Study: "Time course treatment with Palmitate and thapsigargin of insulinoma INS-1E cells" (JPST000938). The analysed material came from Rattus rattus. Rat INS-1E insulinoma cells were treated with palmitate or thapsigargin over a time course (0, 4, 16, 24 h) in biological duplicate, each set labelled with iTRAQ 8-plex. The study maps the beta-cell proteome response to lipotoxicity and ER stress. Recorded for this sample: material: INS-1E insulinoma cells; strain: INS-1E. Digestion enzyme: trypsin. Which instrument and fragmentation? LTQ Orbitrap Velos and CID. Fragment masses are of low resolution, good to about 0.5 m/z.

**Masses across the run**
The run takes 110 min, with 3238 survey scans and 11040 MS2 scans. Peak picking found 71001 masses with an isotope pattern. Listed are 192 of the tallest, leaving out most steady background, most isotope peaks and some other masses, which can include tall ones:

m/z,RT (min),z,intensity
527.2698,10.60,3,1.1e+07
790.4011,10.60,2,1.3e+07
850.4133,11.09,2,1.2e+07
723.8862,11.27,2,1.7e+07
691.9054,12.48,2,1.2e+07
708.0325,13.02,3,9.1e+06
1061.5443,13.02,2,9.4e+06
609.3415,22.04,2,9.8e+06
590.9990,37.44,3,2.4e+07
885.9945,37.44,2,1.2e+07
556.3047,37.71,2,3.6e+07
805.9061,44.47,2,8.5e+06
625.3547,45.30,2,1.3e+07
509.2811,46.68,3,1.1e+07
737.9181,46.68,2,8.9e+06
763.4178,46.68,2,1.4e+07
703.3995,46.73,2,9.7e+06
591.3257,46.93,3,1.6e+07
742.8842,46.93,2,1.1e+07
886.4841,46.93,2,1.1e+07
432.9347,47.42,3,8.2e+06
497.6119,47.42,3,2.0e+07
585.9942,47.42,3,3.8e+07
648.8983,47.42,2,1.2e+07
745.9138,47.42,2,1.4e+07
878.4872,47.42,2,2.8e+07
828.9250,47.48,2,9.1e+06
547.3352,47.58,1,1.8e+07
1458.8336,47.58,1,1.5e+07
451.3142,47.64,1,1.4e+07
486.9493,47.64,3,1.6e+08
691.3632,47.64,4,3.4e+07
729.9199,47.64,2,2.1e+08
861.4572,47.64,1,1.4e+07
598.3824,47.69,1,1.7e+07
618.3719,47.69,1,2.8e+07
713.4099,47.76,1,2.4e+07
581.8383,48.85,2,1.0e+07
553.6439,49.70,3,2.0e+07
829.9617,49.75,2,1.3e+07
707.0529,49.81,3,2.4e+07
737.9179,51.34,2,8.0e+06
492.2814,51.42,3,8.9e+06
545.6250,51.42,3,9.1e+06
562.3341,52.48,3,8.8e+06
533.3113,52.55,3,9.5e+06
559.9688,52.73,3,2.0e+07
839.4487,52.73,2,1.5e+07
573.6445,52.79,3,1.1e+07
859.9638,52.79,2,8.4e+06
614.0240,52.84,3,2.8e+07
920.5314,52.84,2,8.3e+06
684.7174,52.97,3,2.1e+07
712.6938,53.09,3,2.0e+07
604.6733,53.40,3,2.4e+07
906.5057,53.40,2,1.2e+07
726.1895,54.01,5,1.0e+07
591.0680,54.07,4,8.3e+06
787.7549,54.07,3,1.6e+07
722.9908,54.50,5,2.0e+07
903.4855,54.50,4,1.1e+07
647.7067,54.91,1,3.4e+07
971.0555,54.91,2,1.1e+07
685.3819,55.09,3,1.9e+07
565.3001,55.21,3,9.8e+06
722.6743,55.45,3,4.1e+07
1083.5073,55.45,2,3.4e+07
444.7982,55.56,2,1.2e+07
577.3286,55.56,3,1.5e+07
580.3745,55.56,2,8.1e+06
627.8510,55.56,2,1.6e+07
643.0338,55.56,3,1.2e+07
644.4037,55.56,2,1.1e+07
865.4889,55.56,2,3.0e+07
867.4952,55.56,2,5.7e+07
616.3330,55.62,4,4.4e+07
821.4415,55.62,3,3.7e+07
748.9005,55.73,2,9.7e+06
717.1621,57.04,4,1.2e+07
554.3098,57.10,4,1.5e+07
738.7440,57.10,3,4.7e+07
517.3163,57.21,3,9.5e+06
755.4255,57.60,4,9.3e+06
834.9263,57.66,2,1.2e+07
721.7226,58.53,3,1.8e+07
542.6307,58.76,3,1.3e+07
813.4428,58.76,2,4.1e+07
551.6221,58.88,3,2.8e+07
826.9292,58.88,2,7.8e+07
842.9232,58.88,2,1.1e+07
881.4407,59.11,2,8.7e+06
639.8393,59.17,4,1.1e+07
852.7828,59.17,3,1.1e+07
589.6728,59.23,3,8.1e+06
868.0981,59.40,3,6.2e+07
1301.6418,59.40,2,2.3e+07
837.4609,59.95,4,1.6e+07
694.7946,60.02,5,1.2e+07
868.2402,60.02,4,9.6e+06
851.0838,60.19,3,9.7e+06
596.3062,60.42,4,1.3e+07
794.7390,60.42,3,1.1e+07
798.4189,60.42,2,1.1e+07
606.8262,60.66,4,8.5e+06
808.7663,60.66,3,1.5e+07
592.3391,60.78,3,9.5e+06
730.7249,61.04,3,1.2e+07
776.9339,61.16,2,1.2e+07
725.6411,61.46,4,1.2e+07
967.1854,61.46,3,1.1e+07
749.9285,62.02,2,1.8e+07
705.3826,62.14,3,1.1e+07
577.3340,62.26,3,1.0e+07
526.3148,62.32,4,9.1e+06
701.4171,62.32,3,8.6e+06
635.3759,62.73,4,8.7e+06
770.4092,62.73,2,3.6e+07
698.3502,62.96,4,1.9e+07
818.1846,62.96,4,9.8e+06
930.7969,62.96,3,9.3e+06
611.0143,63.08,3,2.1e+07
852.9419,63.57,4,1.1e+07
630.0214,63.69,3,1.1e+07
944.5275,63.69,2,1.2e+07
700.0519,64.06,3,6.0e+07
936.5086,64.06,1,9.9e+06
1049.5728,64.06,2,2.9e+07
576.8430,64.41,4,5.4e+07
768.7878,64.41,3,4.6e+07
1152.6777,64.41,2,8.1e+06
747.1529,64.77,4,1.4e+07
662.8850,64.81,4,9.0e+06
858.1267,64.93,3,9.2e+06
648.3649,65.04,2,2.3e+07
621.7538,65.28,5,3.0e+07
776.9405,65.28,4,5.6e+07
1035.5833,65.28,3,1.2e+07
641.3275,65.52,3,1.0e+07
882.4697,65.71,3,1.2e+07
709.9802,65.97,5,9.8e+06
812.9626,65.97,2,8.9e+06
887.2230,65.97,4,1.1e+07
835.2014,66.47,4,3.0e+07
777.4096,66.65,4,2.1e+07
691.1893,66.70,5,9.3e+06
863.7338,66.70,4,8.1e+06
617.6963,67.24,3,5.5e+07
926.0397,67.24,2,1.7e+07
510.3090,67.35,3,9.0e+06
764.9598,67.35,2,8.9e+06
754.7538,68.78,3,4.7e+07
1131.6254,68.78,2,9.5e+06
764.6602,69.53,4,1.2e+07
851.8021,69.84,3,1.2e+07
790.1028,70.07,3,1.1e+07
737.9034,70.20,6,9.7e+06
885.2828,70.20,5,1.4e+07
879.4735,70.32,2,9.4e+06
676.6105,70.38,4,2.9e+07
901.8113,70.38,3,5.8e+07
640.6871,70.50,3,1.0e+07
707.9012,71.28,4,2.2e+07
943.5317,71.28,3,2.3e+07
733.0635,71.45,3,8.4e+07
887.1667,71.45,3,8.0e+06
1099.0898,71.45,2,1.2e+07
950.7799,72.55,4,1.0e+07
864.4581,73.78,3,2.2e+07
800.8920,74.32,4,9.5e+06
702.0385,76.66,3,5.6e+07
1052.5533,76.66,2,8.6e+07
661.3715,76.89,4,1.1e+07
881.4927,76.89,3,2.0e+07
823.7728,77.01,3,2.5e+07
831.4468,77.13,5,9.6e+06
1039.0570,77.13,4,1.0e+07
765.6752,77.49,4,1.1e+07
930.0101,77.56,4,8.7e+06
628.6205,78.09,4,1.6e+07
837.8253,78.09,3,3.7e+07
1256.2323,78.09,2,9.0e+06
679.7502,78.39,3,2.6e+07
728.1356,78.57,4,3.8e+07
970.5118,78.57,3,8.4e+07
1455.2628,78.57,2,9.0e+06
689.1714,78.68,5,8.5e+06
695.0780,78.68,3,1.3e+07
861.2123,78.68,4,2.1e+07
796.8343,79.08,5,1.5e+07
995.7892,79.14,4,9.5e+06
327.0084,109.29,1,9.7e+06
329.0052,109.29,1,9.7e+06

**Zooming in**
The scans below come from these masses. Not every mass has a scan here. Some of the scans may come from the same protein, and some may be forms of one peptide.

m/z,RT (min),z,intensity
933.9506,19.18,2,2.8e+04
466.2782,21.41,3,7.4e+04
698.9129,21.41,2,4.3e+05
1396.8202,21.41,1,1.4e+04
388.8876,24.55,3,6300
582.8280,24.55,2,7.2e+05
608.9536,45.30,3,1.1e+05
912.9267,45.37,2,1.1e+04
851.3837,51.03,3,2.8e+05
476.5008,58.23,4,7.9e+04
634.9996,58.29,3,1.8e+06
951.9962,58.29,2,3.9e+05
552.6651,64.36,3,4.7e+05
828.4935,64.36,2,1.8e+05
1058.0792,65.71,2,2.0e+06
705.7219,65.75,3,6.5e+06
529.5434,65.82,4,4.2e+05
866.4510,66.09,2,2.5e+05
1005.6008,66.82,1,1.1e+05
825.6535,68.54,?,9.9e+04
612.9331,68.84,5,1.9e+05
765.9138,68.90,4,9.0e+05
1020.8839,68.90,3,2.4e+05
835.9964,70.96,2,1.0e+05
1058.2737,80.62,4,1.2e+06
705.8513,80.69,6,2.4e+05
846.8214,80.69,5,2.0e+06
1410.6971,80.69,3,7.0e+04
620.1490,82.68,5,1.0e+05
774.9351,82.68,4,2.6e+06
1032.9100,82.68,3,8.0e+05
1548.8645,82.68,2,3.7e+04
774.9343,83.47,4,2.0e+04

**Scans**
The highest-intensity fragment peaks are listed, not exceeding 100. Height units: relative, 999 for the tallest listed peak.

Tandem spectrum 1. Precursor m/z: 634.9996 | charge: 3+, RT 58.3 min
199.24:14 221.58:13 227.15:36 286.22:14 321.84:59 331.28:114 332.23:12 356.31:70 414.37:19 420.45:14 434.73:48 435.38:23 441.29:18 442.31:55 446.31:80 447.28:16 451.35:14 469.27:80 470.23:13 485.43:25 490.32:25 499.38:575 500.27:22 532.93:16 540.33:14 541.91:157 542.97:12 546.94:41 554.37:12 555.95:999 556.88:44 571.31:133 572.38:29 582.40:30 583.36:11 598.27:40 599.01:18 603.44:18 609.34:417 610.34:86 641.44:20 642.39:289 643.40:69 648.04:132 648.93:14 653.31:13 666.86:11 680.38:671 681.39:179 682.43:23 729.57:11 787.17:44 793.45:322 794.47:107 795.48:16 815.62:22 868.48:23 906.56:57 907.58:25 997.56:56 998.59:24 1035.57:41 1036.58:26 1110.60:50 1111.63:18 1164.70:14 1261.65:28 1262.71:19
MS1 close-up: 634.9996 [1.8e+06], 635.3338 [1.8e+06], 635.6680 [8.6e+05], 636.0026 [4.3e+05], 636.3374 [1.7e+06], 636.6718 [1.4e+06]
Putative peptide: (itraq8)-HEAPEELLAYDGVR (secure)
Source protein: Transducin beta-like protein 3 (Tbl3, Q5U2W5, Rattus norvegicus)
Explained peaks: b3 2+ = 321.84; y3 = 331.28; b5 2+ = 434.73; b1 = 442.31; y4 = 446.31; y4 M+1 = 447.28; b6 2+ = 499.38; b7-H2O 2+ = 546.94; b7 2+ = 555.95; b2 = 571.31; b2 M+1 = 572.38; y5 = 609.34; y5 M+1 = 610.34; b3 = 642.39; b3 M+1 = 643.40; b9 2+ = 648.04; y6 = 680.38; y6 M+1 = 681.39; b11 2+ = 787.17; y7 = 793.45; y7 M+1 = 794.47; b12 2+ = 815.62; b5 = 868.48; y8 = 906.56; y8 M+1 = 907.58; b6 = 997.56; b6 M+1 = 998.59; y9 = 1035.57; y9 M+1 = 1036.58; b7 = 1110.60; b7 M+1 = 1111.63; y11 = 1261.65; y11 M+1 = 1262.71

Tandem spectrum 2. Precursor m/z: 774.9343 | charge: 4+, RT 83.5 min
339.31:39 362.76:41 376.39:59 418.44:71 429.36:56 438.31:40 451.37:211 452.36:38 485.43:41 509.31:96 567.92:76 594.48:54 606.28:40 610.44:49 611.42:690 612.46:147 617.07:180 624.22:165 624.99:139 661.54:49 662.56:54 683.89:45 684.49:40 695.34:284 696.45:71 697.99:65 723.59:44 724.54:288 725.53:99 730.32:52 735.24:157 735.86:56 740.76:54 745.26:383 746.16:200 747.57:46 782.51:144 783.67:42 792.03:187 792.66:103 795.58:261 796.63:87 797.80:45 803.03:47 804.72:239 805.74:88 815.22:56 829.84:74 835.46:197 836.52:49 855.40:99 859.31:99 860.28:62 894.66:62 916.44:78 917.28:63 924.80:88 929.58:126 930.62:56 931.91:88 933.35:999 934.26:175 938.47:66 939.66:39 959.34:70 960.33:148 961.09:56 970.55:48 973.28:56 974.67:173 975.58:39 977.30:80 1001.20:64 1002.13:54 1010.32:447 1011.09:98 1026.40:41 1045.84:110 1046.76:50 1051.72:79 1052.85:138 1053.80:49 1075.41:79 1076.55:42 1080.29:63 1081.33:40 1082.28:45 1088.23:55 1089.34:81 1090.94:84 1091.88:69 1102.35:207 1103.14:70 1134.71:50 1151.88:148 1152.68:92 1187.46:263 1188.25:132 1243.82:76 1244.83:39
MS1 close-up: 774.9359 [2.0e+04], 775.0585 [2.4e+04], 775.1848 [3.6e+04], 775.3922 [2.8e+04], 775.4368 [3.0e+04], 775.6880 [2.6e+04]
Putative peptide: (itraq8)-LFEDELTLDNLTRPQLVALC(cam)K(itraq8) (secure)
Source protein: Mitochondrial proton/calcium exchanger protein (Letm1, Q5XIN6, Rattus norvegicus)
Explained peaks: b1 = 418.44; y1 = 451.37; y1 M+1 = 452.36; y2 = 611.42; y2 M+1 = 612.46; y8 2+ = 617.07; y3 = 724.54; y3 M+1 = 725.53; y10 2+ = 745.26; y4 = 795.58; y4 M+1 = 796.63; b11 2+ = 804.72; b12 2+ = 855.40; y12 2+ = 859.31; y5 = 894.66; b13 2+ = 933.35; b5 = 938.47; b5 M+1 = 939.66; b15 2+ = 1045.84; b6 = 1051.72; y16 2+ = 1080.29; b16 2+ = 1102.35; b7-H2O = 1134.71; b17 2+ = 1151.88; b18 2+ = 1187.46; b19 2+ = 1243.82

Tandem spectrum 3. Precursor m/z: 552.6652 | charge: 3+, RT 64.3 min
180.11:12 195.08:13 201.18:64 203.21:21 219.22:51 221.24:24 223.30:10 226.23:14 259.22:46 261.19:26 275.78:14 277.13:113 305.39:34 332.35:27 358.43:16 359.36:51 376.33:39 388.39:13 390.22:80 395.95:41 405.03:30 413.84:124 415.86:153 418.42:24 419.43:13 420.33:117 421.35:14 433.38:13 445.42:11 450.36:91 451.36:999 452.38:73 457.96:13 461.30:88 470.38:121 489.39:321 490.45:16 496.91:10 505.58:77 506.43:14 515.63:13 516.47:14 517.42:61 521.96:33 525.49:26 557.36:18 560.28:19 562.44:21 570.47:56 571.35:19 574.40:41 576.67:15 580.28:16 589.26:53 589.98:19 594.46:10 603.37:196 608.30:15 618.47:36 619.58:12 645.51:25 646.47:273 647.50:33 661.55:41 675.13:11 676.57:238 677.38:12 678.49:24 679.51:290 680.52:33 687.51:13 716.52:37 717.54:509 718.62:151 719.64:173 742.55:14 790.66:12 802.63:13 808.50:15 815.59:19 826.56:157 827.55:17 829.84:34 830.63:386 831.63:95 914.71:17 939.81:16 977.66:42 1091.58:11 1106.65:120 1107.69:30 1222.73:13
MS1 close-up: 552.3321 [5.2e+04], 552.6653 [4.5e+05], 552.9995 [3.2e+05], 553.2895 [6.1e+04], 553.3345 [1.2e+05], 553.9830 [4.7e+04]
Putative peptide: (itraq8)-DILALM(ox)EVK(itraq8) (secure)
Source protein: THAP domain-containing protein 11 (Thap11, D3ZHX2, Rattus norvegicus)
Explained peaks: b4 2+ = 359.36; y4 2+ = 413.84; b5 2+ = 415.86; b1 = 420.33; b1 M+1 = 421.35; y1 = 451.36; y1 M+1 = 452.38; y5-H2O 2+ = 461.30; y5 2+ = 470.38; b6 2+ = 489.39; y7 2+ = 562.44; b8 2+ = 603.37; a3 = 618.47; b3 = 646.47; b3 M+1 = 647.50; y3-H2O = 661.55; y3 = 679.51; y3 M+1 = 680.52; b4 = 717.54; b4 M+1 = 718.62; y4 = 826.56; y4 M+1 = 827.55; b5 = 830.63; b5 M+1 = 831.63; b6 = 977.66; b7 = 1106.65; b7 M+1 = 1107.69

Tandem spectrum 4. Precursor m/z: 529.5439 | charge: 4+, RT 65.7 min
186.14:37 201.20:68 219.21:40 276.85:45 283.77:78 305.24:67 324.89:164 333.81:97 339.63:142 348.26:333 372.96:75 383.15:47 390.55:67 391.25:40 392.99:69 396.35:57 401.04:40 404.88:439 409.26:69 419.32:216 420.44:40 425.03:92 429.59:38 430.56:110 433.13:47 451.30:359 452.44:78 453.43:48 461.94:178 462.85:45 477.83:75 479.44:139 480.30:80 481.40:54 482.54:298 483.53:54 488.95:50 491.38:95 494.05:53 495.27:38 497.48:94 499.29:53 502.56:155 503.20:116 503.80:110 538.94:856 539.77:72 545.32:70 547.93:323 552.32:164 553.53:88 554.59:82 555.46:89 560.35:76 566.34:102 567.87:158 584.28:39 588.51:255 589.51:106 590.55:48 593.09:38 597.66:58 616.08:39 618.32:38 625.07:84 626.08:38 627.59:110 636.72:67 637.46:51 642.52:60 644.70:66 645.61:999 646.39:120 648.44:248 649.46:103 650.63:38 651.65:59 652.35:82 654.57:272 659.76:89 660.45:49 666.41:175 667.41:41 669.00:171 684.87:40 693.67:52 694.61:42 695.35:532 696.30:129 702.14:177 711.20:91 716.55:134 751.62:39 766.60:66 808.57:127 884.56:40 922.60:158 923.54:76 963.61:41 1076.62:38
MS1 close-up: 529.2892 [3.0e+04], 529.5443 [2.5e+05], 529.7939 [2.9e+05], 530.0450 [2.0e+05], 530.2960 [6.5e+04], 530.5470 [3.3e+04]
Putative peptide: (itraq8)-NM(ox)ELNVLDSLNTK(itraq8) (secure)
Source protein: AP-3 complex subunit delta-1 (Ap3d1, F7F0K5, Rattus norvegicus)
Explained peaks: y3 2+ = 333.81; b3 2+ = 348.26; a1 = 391.25; b4 2+ = 404.88; b1 = 419.32; b1 M+1 = 420.44; y1 = 451.30; y1 M+1 = 452.44; y6 2+ = 491.38; y7-H2O 2+ = 538.94; y7 2+ = 547.93; y2 = 552.32; b2 = 566.34; b7 2+ = 567.87; y8-H2O 2+ = 588.51; y9-H2O 2+ = 645.61; y3-H2O = 648.44; y3-H2O M+1 = 649.46; y9 2+ = 654.57; y3 = 666.41; b9 2+ = 669.00; b3 = 695.35; b3 M+1 = 696.30; y10 2+ = 711.20; b10-H2O 2+ = 716.55; b4 = 808.57; b5 = 922.60; b5 M+1 = 923.54

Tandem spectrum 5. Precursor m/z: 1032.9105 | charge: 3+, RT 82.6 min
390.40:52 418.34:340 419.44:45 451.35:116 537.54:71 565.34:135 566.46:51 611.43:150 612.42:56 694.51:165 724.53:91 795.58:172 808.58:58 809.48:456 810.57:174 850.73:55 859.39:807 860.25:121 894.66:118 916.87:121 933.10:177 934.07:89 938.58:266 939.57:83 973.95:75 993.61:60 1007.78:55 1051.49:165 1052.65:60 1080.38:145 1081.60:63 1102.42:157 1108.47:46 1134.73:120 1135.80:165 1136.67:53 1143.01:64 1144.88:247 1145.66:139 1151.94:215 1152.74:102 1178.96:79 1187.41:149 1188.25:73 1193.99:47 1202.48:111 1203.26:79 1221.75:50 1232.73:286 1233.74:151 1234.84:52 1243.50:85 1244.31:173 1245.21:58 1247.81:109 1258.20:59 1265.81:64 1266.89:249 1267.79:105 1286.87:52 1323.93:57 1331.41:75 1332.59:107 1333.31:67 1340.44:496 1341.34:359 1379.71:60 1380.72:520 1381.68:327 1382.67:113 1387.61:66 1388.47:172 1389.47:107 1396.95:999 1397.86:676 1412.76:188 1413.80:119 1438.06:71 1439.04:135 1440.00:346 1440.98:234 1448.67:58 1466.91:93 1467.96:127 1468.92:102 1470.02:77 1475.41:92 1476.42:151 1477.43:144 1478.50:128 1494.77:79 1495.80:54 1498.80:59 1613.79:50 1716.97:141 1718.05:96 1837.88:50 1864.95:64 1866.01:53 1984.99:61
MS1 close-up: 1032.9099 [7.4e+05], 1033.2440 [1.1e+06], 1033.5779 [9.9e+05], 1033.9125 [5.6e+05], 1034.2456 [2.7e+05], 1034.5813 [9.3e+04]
The same neutral mass as scan 2, at another charge. Recurring here: scan 2's b18 2+, y1, y2, y3, y4, y5, y12 2+ and y16 2+.
Putative peptide: (itraq8)-LFEDELTLDNLTRPQLVALC(cam)K(itraq8) (secure)
Source protein: Mitochondrial proton/calcium exchanger protein (Letm1, Q5XIN6, Rattus norvegicus)
Explained peaks: a1 = 390.40; b1 = 418.34; b1 M+1 = 419.44; y1 = 451.35; a2 = 537.54; b2 = 565.34; b2 M+1 = 566.46; y2 = 611.43; y2 M+1 = 612.42; b3 = 694.51; y3 = 724.53; y4 = 795.58; b4 = 809.48; b4 M+1 = 810.57; y12 2+ = 859.39; y5 = 894.66; y13 2+ = 916.87; b13 2+ = 933.10; b5 = 938.58; b5 M+1 = 939.57; y6 = 1007.78; b6 = 1051.49; b6 M+1 = 1052.65; y16 2+ = 1080.38; b16 2+ = 1102.42; b7-H2O = 1134.73; y7 = 1135.80; y7 M+1 = 1136.67; y17 2+ = 1144.88; b17 2+ = 1151.94; b18 2+ = 1187.41; y18 2+ = 1202.48; y8 = 1232.73; y8 M+1 = 1233.74; b8-H2O = 1247.81; b8 = 1265.81; y19 2+ = 1266.89; b20 2+ = 1323.93; y20-H2O 2+ = 1331.41; y20 2+ = 1340.44; b9 = 1380.72; b9 M+1 = 1381.68; b10 = 1494.77; b10 M+1 = 1495.80; y12 = 1716.97; y12 M+1 = 1718.05; b13 = 1864.95; b13 M+1 = 1866.01

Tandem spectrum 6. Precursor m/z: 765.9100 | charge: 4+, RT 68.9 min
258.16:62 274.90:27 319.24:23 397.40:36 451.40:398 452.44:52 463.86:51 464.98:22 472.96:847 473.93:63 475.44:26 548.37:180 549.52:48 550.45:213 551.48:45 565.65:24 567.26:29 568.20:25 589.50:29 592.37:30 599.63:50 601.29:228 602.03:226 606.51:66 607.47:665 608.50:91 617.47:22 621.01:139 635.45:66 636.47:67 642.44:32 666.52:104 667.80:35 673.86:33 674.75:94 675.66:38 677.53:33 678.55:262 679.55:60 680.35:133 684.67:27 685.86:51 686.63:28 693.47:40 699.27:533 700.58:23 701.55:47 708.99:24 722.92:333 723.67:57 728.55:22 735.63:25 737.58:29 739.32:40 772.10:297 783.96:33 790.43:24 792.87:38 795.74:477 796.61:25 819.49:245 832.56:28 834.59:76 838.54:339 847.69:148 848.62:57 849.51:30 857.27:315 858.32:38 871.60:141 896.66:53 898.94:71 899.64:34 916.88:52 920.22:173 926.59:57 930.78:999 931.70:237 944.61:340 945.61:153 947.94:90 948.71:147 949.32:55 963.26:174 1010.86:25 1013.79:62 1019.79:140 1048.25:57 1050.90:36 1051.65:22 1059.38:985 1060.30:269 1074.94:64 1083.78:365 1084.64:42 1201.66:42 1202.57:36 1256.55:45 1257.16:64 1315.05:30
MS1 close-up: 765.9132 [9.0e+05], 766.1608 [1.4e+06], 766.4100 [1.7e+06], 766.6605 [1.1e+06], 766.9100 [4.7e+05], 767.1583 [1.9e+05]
Putative peptide: (itraq8)-IK(itraq8)EEDFLTQFPC(cam)PPDSPK(itraq8) (probable)
Source protein: tRNA pseudouridine(55) synthase (Pus10, A0A0G2K0U8, Rattus norvegicus)
Explained peaks: y1 = 451.40; y1 M+1 = 452.44; y6 2+ = 472.96; y2 = 548.37; y2 M+1 = 549.52; y8 2+ = 601.29; y3-H2O = 617.47; y3 = 635.45; y9 2+ = 674.75; y5 = 847.69; y5 M+1 = 848.62; b9 2+ = 857.27; y6-H2O = 926.59; b10 2+ = 930.78; y6 = 944.61; y6 M+1 = 945.61; b12 2+ = 1059.38; y8 = 1201.66; y8 M+1 = 1202.57

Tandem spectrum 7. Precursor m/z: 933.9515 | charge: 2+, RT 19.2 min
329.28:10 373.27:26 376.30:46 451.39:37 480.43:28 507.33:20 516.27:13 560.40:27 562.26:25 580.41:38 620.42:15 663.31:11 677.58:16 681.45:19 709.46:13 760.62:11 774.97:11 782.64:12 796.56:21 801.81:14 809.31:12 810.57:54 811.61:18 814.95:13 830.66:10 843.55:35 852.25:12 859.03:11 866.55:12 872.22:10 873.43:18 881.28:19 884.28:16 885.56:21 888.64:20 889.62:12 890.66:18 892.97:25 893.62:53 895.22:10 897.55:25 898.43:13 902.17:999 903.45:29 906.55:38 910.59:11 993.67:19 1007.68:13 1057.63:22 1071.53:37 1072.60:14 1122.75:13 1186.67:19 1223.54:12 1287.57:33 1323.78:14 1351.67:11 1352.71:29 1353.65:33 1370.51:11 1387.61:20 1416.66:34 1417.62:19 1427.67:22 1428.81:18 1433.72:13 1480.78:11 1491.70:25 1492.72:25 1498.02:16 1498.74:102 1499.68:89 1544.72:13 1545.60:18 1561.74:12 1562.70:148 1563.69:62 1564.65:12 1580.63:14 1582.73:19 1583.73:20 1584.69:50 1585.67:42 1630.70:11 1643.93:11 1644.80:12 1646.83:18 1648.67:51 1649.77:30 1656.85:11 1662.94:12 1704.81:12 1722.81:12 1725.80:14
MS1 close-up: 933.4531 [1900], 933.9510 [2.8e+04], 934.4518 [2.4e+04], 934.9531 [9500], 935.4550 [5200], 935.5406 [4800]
Putative peptide: (itraq8)-ASW(diox)EM(ox)NSEEK(itraq8) (uncertain)
Source protein: Peptidyl-prolyl cis-trans isomerase FKBP4 (Fkbp4, Q9QVC8, Rattus norvegicus), if the peptide is right
Explained peaks: b1 = 376.30; y1 = 451.39; y2 = 580.41; y4 = 796.56; b4 = 810.57; b4 M+1 = 811.61; y5-NH3 = 893.62; y6 = 1057.63; b6 = 1071.53; b6 M+1 = 1072.60; b8 = 1287.57; y8-NH3 = 1387.61; b9 = 1416.66; b9 M+1 = 1417.62; y9 = 1491.70; y9 M+1 = 1492.72

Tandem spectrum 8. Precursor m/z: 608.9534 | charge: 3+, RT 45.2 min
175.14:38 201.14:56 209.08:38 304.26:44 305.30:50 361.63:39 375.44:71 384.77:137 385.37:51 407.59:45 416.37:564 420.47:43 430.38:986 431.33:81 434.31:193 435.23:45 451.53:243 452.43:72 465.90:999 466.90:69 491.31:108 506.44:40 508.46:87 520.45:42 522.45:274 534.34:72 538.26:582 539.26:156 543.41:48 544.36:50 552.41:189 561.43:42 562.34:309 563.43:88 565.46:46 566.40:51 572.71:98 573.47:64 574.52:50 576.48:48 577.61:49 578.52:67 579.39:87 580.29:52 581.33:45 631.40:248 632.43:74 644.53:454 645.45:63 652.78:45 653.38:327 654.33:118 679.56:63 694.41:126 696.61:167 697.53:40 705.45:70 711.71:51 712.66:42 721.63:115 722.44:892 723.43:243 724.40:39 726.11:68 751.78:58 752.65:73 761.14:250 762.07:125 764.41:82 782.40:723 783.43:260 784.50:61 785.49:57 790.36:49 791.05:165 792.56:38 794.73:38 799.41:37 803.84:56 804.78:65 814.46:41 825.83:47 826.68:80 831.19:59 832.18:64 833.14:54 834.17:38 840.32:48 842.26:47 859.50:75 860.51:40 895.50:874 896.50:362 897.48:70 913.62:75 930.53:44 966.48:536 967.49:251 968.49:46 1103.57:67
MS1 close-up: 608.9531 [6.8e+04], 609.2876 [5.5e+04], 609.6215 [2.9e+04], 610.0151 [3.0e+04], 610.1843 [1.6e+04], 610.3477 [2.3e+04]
Putative peptide: (itraq8)-EGAC(cam)HALEDYAER (secure)
Source protein: Methyltransferase-like protein 25B (Mettl25b, Q6AYG0, Rattus norvegicus)
Explained peaks: y1 = 175.14; y2 = 304.26; b5 2+ = 430.38; b1 = 434.31; b1 M+1 = 435.23; b6 2+ = 465.90; b2 = 491.31; b7 2+ = 522.45; a3 = 534.34; y4 = 538.26; y4 M+1 = 539.26; b3-H2O = 544.36; y9 2+ = 552.41; b3 = 562.34; b3 M+1 = 563.43; b9 2+ = 644.53; y5 = 653.38; y5 M+1 = 654.33; a4 = 694.41; y12 2+ = 696.61; b4 = 722.44; b4 M+1 = 723.43; y6-H2O = 764.41; y6 = 782.40; y6 M+1 = 783.43; b5 = 859.50; b5 M+1 = 860.51; y7 = 895.50; y7 M+1 = 896.50; b6 = 930.53; y8 = 966.48; y8 M+1 = 967.49; y9 = 1103.57

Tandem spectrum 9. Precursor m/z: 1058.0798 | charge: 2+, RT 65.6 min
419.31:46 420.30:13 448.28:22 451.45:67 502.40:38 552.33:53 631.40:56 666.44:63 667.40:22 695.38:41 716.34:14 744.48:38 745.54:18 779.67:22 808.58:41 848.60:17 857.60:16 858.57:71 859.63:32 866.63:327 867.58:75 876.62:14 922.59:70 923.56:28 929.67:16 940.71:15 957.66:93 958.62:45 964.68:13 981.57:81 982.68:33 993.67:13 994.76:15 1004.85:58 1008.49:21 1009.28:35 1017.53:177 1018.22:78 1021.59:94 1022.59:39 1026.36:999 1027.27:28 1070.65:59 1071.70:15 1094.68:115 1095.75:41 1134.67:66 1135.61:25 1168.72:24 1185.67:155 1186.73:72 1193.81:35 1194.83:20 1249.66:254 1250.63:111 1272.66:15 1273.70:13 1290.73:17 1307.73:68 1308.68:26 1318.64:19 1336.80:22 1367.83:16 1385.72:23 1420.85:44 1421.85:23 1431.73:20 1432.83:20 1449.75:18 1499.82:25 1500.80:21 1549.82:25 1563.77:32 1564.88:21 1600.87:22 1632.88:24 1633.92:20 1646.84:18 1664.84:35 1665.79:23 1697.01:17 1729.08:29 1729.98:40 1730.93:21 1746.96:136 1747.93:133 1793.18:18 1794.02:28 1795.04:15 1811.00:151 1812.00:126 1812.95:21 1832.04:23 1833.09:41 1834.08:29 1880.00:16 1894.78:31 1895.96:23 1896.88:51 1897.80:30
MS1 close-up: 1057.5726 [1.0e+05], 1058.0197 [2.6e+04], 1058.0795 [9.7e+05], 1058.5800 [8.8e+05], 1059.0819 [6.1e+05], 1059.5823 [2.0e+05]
Same neutral mass as scan 4, in a different charge state and at about the same time. Recurring here: that scan's b1, b3, b4, b5, y1, y2 and y3.
Putative peptide: (itraq8)-NM(ox)ELNVLDSLNTK(itraq8) (secure)
Source protein: AP-3 complex subunit delta-1 (Ap3d1, F7F0K5, Rattus norvegicus)
Explained peaks: b1 = 419.31; b1 M+1 = 420.30; y1 = 451.45; y2 = 552.33; y3 = 666.44; b3 = 695.38; y4 = 779.67; b4 = 808.58; y5 = 866.63; y5 M+1 = 867.58; b5 = 922.59; b5 M+1 = 923.56; y6 = 981.57; y6 M+1 = 982.68; b6 = 1021.59; b6 M+1 = 1022.59; y7 = 1094.68; y7 M+1 = 1095.75; b7 = 1134.67; b7 M+1 = 1135.61; y8 = 1193.81; y8 M+1 = 1194.83; b8 = 1249.66; b8 M+1 = 1250.63; y9 = 1307.73; b9 = 1336.80; y10 = 1420.85; b10-H2O = 1431.73; y11 = 1549.82; b11 = 1563.77; b11 M+1 = 1564.88; b12-H2O = 1646.84; b12 = 1664.84; b12 M+1 = 1665.79

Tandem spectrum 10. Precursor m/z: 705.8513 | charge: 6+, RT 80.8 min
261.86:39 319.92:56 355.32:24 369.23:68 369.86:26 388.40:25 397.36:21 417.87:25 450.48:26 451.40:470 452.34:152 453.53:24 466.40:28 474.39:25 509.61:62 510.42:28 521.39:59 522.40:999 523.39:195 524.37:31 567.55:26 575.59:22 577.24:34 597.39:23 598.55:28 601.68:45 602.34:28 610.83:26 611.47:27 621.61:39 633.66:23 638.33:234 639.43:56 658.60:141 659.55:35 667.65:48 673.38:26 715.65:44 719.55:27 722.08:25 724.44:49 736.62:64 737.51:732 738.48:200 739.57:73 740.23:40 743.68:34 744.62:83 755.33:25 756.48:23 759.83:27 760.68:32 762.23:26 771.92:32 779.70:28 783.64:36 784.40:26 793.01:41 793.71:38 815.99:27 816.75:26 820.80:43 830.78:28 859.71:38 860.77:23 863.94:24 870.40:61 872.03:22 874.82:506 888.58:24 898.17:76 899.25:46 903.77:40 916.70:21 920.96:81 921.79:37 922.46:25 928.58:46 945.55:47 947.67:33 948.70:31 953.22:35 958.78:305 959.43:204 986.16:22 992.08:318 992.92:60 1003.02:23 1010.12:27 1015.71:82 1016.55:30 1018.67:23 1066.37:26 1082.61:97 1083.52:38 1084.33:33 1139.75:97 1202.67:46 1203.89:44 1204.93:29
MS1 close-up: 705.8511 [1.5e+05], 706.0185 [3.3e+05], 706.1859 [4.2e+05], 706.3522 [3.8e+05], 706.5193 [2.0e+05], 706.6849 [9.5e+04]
Putative peptide: (itraq8)-M(ox)GEVPLADSILC(cam)DGLTDAFHNYHM(ox)GITAENVAK(itraq8) (probable)
Source protein: Acetyl-CoA acetyltransferase, cytosolic (Acat2, Q5XI22, Rattus norvegicus)
Explained peaks: y1 = 451.40; y2 = 522.40; y2 M+1 = 523.39; b3 = 638.33; b3 M+1 = 639.43; b4 = 737.51; b4 M+1 = 738.48; b6 = 947.67; b9-H2O = 1202.67

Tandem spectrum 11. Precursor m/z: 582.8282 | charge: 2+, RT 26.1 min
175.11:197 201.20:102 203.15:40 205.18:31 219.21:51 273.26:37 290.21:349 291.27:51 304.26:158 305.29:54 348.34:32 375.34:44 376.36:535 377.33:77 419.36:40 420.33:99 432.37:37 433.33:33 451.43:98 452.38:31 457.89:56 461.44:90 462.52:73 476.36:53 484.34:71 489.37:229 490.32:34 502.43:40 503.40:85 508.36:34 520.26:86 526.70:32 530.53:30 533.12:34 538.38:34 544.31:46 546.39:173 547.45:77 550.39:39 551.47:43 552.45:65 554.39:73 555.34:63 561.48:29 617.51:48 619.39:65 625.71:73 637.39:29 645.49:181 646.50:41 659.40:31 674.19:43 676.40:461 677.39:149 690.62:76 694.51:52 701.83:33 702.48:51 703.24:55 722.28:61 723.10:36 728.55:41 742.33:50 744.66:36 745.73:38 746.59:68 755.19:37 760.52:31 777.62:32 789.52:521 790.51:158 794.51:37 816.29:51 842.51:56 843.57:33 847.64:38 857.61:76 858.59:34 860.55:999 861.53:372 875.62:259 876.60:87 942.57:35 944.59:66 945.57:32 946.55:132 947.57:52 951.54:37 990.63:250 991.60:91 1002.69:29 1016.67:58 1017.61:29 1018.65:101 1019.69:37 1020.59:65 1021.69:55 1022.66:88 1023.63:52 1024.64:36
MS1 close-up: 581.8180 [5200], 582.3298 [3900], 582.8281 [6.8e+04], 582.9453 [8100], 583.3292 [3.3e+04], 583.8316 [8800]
Putative peptide: (itraq8)-ALGVTEDR (secure)
Source protein: Mitochondrial proton/calcium exchanger protein (Letm1, Q5XIN6, Rattus norvegicus)
Explained peaks: y1 = 175.11; y2 = 290.21; a1 = 348.34; b1 = 376.36; b1 M+1 = 377.33; y3 = 419.36; a2 = 461.44; b2 = 489.37; b2 M+1 = 490.32; y4 = 520.26; b3 = 546.39; b3 M+1 = 547.45; y5 = 619.39; b4 = 645.49; b4 M+1 = 646.50; y6-NH3 = 659.40; y6 = 676.40; y6 M+1 = 677.39; b5-H2O = 728.55; b5 = 746.59; y7 = 789.52; y7 M+1 = 790.51; b6-H2O = 857.61; b6-H2O M+1 = 858.59; b6 = 875.62; b6 M+1 = 876.60; b7 = 990.63; b7 M+1 = 991.60

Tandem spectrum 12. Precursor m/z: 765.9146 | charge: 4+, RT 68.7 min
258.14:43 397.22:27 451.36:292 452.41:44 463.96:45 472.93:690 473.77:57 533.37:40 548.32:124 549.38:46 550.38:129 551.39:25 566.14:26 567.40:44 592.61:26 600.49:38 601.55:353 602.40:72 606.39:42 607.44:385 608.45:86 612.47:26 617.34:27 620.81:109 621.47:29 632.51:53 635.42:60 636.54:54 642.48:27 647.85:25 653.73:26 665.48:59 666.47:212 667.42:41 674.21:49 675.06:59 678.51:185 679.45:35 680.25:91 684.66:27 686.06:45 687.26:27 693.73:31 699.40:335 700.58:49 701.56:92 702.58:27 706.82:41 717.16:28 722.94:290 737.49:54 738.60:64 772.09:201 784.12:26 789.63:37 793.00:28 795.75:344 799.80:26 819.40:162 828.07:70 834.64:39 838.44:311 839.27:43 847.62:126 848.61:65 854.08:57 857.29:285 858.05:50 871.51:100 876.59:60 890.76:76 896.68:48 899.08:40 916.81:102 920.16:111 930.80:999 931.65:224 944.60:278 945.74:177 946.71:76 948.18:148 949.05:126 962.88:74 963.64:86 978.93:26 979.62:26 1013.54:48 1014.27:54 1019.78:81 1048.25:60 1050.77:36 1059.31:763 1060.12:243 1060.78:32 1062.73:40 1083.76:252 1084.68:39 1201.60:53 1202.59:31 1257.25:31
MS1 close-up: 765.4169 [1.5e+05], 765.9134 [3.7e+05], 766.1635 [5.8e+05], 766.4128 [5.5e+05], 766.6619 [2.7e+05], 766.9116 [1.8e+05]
Same precursor as scan 6 and at about the same time. Recurring here: scan 6's y2, y3, y5, y6, y6 2+, y8, y8 2+ and y9 2+.
Putative peptide: (itraq8)-IK(itraq8)EEDFLTQFPC(cam)PPDSPK(itraq8) (secure)
Source protein: tRNA pseudouridine(55) synthase (Pus10, A0A0G2K0U8, Rattus norvegicus)
Explained peaks: y1 = 451.36; y1 M+1 = 452.41; y6 2+ = 472.93; y2 = 548.32; y2 M+1 = 549.38; y8 2+ = 601.55; y3 = 635.42; y9 2+ = 675.06; y11 2+ = 789.63; y5 = 847.62; y5 M+1 = 848.61; b9 2+ = 857.29; b10 2+ = 930.80; y6 = 944.60; y6 M+1 = 945.74; b3 = 979.62; b12 2+ = 1059.31; y8 = 1201.60; y8 M+1 = 1202.59

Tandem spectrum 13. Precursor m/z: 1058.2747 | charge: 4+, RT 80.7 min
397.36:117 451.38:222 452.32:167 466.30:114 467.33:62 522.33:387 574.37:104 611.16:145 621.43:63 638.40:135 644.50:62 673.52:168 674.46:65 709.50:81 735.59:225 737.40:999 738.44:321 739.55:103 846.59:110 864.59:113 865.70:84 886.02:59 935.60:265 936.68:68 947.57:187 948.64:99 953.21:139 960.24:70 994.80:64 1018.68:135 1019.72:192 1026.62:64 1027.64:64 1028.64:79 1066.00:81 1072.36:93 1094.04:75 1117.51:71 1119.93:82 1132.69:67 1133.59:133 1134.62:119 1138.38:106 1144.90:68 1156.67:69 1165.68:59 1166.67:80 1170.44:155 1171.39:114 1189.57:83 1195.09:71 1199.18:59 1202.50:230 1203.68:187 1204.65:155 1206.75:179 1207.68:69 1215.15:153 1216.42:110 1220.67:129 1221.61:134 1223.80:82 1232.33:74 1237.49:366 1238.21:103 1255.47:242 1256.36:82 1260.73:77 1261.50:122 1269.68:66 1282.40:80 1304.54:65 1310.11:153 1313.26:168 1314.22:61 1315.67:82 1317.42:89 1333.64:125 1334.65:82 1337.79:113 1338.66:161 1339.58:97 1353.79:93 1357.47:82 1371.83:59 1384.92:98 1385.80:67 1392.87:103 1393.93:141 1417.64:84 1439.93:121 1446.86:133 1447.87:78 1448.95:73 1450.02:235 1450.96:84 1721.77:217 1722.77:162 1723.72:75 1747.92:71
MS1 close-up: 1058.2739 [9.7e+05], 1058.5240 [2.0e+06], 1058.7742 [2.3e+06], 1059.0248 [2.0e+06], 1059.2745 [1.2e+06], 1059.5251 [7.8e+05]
Same neutral mass as scan 10, at another charge and at about the same time. The peaks in common include scan 10's b3, b4, b6, y1 and y2.
Putative peptide: (itraq8)-M(ox)GEVPLADSILC(cam)DGLTDAFHNYHM(ox)GITAENVAK(itraq8) (secure)
Source protein: Acetyl-CoA acetyltransferase, cytosolic (Acat2, Q5XI22, Rattus norvegicus)
Explained peaks: y1 = 451.38; y2 = 522.33; y3 = 621.43; b3 = 638.40; y4 = 735.59; b4 = 737.40; b4 M+1 = 738.44; y5-H2O = 846.59; y5 = 864.59; y6 = 935.60; y6 M+1 = 936.68; b6 = 947.57; b6 M+1 = 948.64; y14 2+ = 953.21; b7 or y7-H2O = 1018.68; y15 2+ = 1026.62; y17 2+ = 1119.93; y8-NH3 = 1132.69; b8 = 1133.59; b8 M+1 = 1134.62; y18 2+ = 1170.44; y9 = 1206.75; y9 M+1 = 1207.68; b9 = 1220.67; b20 2+ = 1232.33; y20 2+ = 1255.47; b10-H2O = 1315.67; b10 = 1333.64; b10 M+1 = 1334.65; y10 = 1353.79; y22 2+ = 1392.87; b11 = 1446.86; b11 M+1 = 1447.87; b13 = 1721.77; b13 M+1 = 1722.77

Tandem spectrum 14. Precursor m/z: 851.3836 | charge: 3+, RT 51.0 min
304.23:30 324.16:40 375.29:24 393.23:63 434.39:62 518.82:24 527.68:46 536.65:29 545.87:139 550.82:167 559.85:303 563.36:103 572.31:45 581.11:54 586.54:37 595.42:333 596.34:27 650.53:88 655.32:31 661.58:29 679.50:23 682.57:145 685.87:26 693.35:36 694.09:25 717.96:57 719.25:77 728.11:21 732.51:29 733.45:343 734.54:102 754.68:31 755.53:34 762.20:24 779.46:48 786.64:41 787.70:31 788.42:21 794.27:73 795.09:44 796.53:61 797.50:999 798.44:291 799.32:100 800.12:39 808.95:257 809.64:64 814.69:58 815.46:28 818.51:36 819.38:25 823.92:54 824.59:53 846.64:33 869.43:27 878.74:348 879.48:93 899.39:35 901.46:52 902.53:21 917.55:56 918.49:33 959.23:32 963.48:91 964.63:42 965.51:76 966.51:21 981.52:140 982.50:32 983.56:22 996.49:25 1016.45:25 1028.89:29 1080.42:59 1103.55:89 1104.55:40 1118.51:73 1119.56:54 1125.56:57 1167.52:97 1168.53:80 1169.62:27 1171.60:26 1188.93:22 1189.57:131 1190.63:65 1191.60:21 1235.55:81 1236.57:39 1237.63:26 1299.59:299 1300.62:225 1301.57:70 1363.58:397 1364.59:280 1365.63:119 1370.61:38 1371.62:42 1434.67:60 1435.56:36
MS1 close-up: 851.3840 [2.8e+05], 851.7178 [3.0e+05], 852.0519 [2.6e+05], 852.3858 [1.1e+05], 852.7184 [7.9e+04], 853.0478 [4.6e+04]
Putative peptide: (itraq8)-EM(ox)TDPSHAPVSDM(diox)VMFSYR (uncertain); else (itraq8)-EM(ox)TDPSHAPVSDMVM(diox)FSYR (uncertain)
Source protein: Bifunctional polynucleotide phosphatase/kinase (Pnkp, Q6AXV0, Rattus norvegicus)
Explained peaks for the leading candidate: b1 = 434.39; b7-H2O 2+ = 550.82; b7 2+ = 559.85; b2-H2O = 563.36; y4 = 572.31; b8 2+ = 595.42; y11 2+ = 682.57; b10 2+ = 693.35; y12 2+ = 717.96; b4 = 797.50; b4 M+1 = 798.44; y15 2+ = 878.74; b6-H2O = 963.48; b6-H2O M+1 = 964.63; y7 = 965.51; y7 M+1 = 966.51; b6 = 981.52; b6 M+1 = 982.50; y8 = 1080.42; b7 = 1118.51; b7 M+1 = 1119.56; y9 = 1167.52; y9 M+1 = 1168.53; b8-H2O = 1171.60; b8 or b18 2+ = 1189.57; y11 = 1363.58; y11 M+1 = 1364.59; y12 = 1434.67; y12 M+1 = 1435.56

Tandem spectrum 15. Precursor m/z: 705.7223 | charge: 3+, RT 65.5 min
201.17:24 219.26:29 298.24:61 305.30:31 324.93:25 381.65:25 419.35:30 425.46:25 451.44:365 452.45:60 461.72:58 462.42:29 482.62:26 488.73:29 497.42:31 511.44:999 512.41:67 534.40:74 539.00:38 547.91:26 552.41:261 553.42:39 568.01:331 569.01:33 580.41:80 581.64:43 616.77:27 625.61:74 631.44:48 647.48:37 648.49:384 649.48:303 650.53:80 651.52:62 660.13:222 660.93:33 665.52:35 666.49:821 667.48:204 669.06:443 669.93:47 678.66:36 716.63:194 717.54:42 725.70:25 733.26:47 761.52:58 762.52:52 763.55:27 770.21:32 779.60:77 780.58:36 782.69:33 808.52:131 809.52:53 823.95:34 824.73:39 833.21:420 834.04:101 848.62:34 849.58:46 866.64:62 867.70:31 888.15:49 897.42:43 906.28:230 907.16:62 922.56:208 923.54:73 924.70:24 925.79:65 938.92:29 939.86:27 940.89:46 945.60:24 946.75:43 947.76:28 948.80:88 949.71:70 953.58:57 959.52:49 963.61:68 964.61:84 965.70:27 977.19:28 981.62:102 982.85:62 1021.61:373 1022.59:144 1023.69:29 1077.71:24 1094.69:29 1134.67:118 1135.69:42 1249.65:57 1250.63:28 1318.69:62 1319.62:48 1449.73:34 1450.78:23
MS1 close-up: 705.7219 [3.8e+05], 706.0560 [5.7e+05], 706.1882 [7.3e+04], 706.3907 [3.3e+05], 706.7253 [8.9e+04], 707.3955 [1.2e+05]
Same neutral mass as scan 9, in a different charge state and at about the same time. Shared peaks include that scan's b8, y1, y2, y3, y4, y5, y6 and y7.
Putative peptide: (itraq8)-NM(ox)ELNVLDSLNTK(itraq8) (secure)
Source protein: AP-3 complex subunit delta-1 (Ap3d1, F7F0K5, Rattus norvegicus)
Explained peaks: b1 = 419.35; y1 = 451.44; y1 M+1 = 452.45; b6 2+ = 511.44; y2-H2O = 534.40; y7 2+ = 547.91; y2 = 552.41; y2 M+1 = 553.42; b7 2+ = 568.01; y3-H2O = 648.49; b9-H2O 2+ = 660.13; y3 = 666.49; y3 M+1 = 667.48; b9 2+ = 669.06; b10-H2O 2+ = 716.63; y4-H2O = 761.52; y4 = 779.60; y4 M+1 = 780.58; b4 = 808.52; b4 M+1 = 809.52; b12 2+ = 833.21; y5-H2O = 848.62; y5 = 866.64; y5 M+1 = 867.70; b5 = 922.56; b5 M+1 = 923.54; y6-NH3 = 964.61; y6-NH3 M+1 = 965.70; y6 = 981.62; b6 = 1021.61; b6 M+1 = 1022.59; y7 = 1094.69; b7 = 1134.67; b7 M+1 = 1135.69; b8 = 1249.65; b8 M+1 = 1250.63; b9-H2O = 1318.69; b9-H2O M+1 = 1319.62; b10 = 1449.73; b10 M+1 = 1450.78

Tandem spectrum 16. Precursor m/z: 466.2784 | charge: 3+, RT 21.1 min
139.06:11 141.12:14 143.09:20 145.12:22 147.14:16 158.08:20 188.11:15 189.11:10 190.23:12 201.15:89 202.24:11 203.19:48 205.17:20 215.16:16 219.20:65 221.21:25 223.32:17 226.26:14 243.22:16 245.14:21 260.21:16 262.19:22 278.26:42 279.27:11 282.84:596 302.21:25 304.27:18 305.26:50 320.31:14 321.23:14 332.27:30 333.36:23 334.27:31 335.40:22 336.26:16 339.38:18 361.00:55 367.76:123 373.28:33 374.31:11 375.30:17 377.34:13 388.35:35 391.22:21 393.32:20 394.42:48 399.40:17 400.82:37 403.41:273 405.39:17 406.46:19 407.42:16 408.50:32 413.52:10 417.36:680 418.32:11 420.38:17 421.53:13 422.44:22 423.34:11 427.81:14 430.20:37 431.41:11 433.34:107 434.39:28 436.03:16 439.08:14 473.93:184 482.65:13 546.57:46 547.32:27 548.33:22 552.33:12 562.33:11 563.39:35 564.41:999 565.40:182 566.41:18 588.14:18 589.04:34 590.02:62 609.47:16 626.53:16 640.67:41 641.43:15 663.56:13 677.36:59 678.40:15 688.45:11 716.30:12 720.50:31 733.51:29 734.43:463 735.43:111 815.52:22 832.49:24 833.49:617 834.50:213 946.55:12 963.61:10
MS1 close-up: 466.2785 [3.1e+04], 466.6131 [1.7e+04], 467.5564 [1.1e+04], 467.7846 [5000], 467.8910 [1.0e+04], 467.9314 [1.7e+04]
Putative peptide: (itraq8)-QDEGVLK(itraq8) (secure)
Source protein: Peptidyl-prolyl cis-trans isomerase FKBP4 (Fkbp4, Q9QVC8, Rattus norvegicus)
Explained peaks: y2 2+ = 282.84; y3 2+ = 332.27; y4 2+ = 361.00; b4 2+ = 367.76; b5 2+ = 417.36; b1 = 433.34; b6 2+ or y6-H2O 2+ = 473.93; y2 = 564.41; y2 M+1 = 565.40; b3 = 677.36; b3 M+1 = 678.40; y4 = 720.50; b4 = 734.43; b4 M+1 = 735.43; b5-H2O = 815.52; b5 = 833.49; b5 M+1 = 834.50

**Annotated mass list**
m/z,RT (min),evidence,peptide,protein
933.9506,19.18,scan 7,(itraq8)-ASW(diox)EM(ox)NSEEK(itraq8) (only a guess),"Fkbp4, if the peptide is right"
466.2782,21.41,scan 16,(itraq8)-QDEGVLK(itraq8),Fkbp4
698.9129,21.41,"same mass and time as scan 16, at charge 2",(itraq8)-QDEGVLK(itraq8),Fkbp4
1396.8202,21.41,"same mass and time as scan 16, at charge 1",(itraq8)-QDEGVLK(itraq8),Fkbp4
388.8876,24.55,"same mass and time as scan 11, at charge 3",(itraq8)-ALGVTEDR,Letm1
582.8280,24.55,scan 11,(itraq8)-ALGVTEDR,Letm1
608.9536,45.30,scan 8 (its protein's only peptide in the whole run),(itraq8)-EGAC(cam)HALEDYAER,Mettl25b (rests on one peptide)
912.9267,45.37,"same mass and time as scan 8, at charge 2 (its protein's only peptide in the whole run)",(itraq8)-EGAC(cam)HALEDYAER,Mettl25b (rests on one peptide)
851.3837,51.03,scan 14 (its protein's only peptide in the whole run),(itraq8)-EM(ox)TDPSHAPVSDM(diox)VMFSYR (site uncertain),Pnkp (rests on one peptide)
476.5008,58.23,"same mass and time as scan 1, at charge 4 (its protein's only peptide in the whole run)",(itraq8)-HEAPEELLAYDGVR,Tbl3 (rests on one peptide)
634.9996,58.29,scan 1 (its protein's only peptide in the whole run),(itraq8)-HEAPEELLAYDGVR,Tbl3 (rests on one peptide)
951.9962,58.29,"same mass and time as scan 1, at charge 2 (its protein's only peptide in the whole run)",(itraq8)-HEAPEELLAYDGVR,Tbl3 (rests on one peptide)
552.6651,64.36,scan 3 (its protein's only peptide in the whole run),(itraq8)-DILALM(ox)EVK(itraq8),Thap11 (rests on one peptide)
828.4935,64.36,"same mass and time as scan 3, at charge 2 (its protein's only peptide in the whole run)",(itraq8)-DILALM(ox)EVK(itraq8),Thap11 (rests on one peptide)
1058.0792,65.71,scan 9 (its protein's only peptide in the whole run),(itraq8)-NM(ox)ELNVLDSLNTK(itraq8),Ap3d1 (rests on one peptide)
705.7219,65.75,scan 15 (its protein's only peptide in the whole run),(itraq8)-NM(ox)ELNVLDSLNTK(itraq8),Ap3d1 (rests on one peptide)
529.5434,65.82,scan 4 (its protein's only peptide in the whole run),(itraq8)-NM(ox)ELNVLDSLNTK(itraq8),Ap3d1 (rests on one peptide)
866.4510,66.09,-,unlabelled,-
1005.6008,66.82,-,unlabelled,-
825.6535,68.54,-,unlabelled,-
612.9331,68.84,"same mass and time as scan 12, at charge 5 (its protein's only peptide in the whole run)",(itraq8)-IK(itraq8)EEDFLTQFPC(cam)PPDSPK(itraq8),Pus10 (rests on one peptide)
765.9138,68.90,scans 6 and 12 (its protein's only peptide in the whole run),(itraq8)-IK(itraq8)EEDFLTQFPC(cam)PPDSPK(itraq8),Pus10 (rests on one peptide)
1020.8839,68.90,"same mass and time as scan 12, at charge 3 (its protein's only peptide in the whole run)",(itraq8)-IK(itraq8)EEDFLTQFPC(cam)PPDSPK(itraq8),Pus10 (rests on one peptide)
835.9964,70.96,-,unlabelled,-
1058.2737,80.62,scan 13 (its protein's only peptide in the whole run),(itraq8)-M(ox)GEVPLADSILC(cam)DGLTDAFHNYHM(ox)GITAENVAK(itraq8),Acat2 (rests on one peptide)
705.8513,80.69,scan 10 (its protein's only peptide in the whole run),(itraq8)-M(ox)GEVPLADSILC(cam)DGLTDAFHNYHM(ox)GITAENVAK(itraq8),Acat2 (rests on one peptide)
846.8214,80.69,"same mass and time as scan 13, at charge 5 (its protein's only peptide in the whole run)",(itraq8)-M(ox)GEVPLADSILC(cam)DGLTDAFHNYHM(ox)GITAENVAK(itraq8),Acat2 (rests on one peptide)
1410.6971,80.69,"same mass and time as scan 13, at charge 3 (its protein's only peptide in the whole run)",(itraq8)-M(ox)GEVPLADSILC(cam)DGLTDAFHNYHM(ox)GITAENVAK(itraq8),Acat2 (rests on one peptide)
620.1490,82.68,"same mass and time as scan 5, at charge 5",(itraq8)-LFEDELTLDNLTRPQLVALC(cam)K(itraq8),Letm1
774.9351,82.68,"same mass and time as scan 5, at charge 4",(itraq8)-LFEDELTLDNLTRPQLVALC(cam)K(itraq8),Letm1
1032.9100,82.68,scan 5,(itraq8)-LFEDELTLDNLTRPQLVALC(cam)K(itraq8),Letm1
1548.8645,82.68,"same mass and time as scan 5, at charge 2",(itraq8)-LFEDELTLDNLTRPQLVALC(cam)K(itraq8),Letm1
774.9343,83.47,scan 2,(itraq8)-LFEDELTLDNLTRPQLVALC(cam)K(itraq8),Letm1

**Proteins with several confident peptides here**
- Scans 2, 5 and 11: 2 peptides of Mitochondrial proton/calcium exchanger protein (Letm1, Q5XIN6, Rattus norvegicus). These scans cover residues 310-330 and 385-392 of its 739 residues.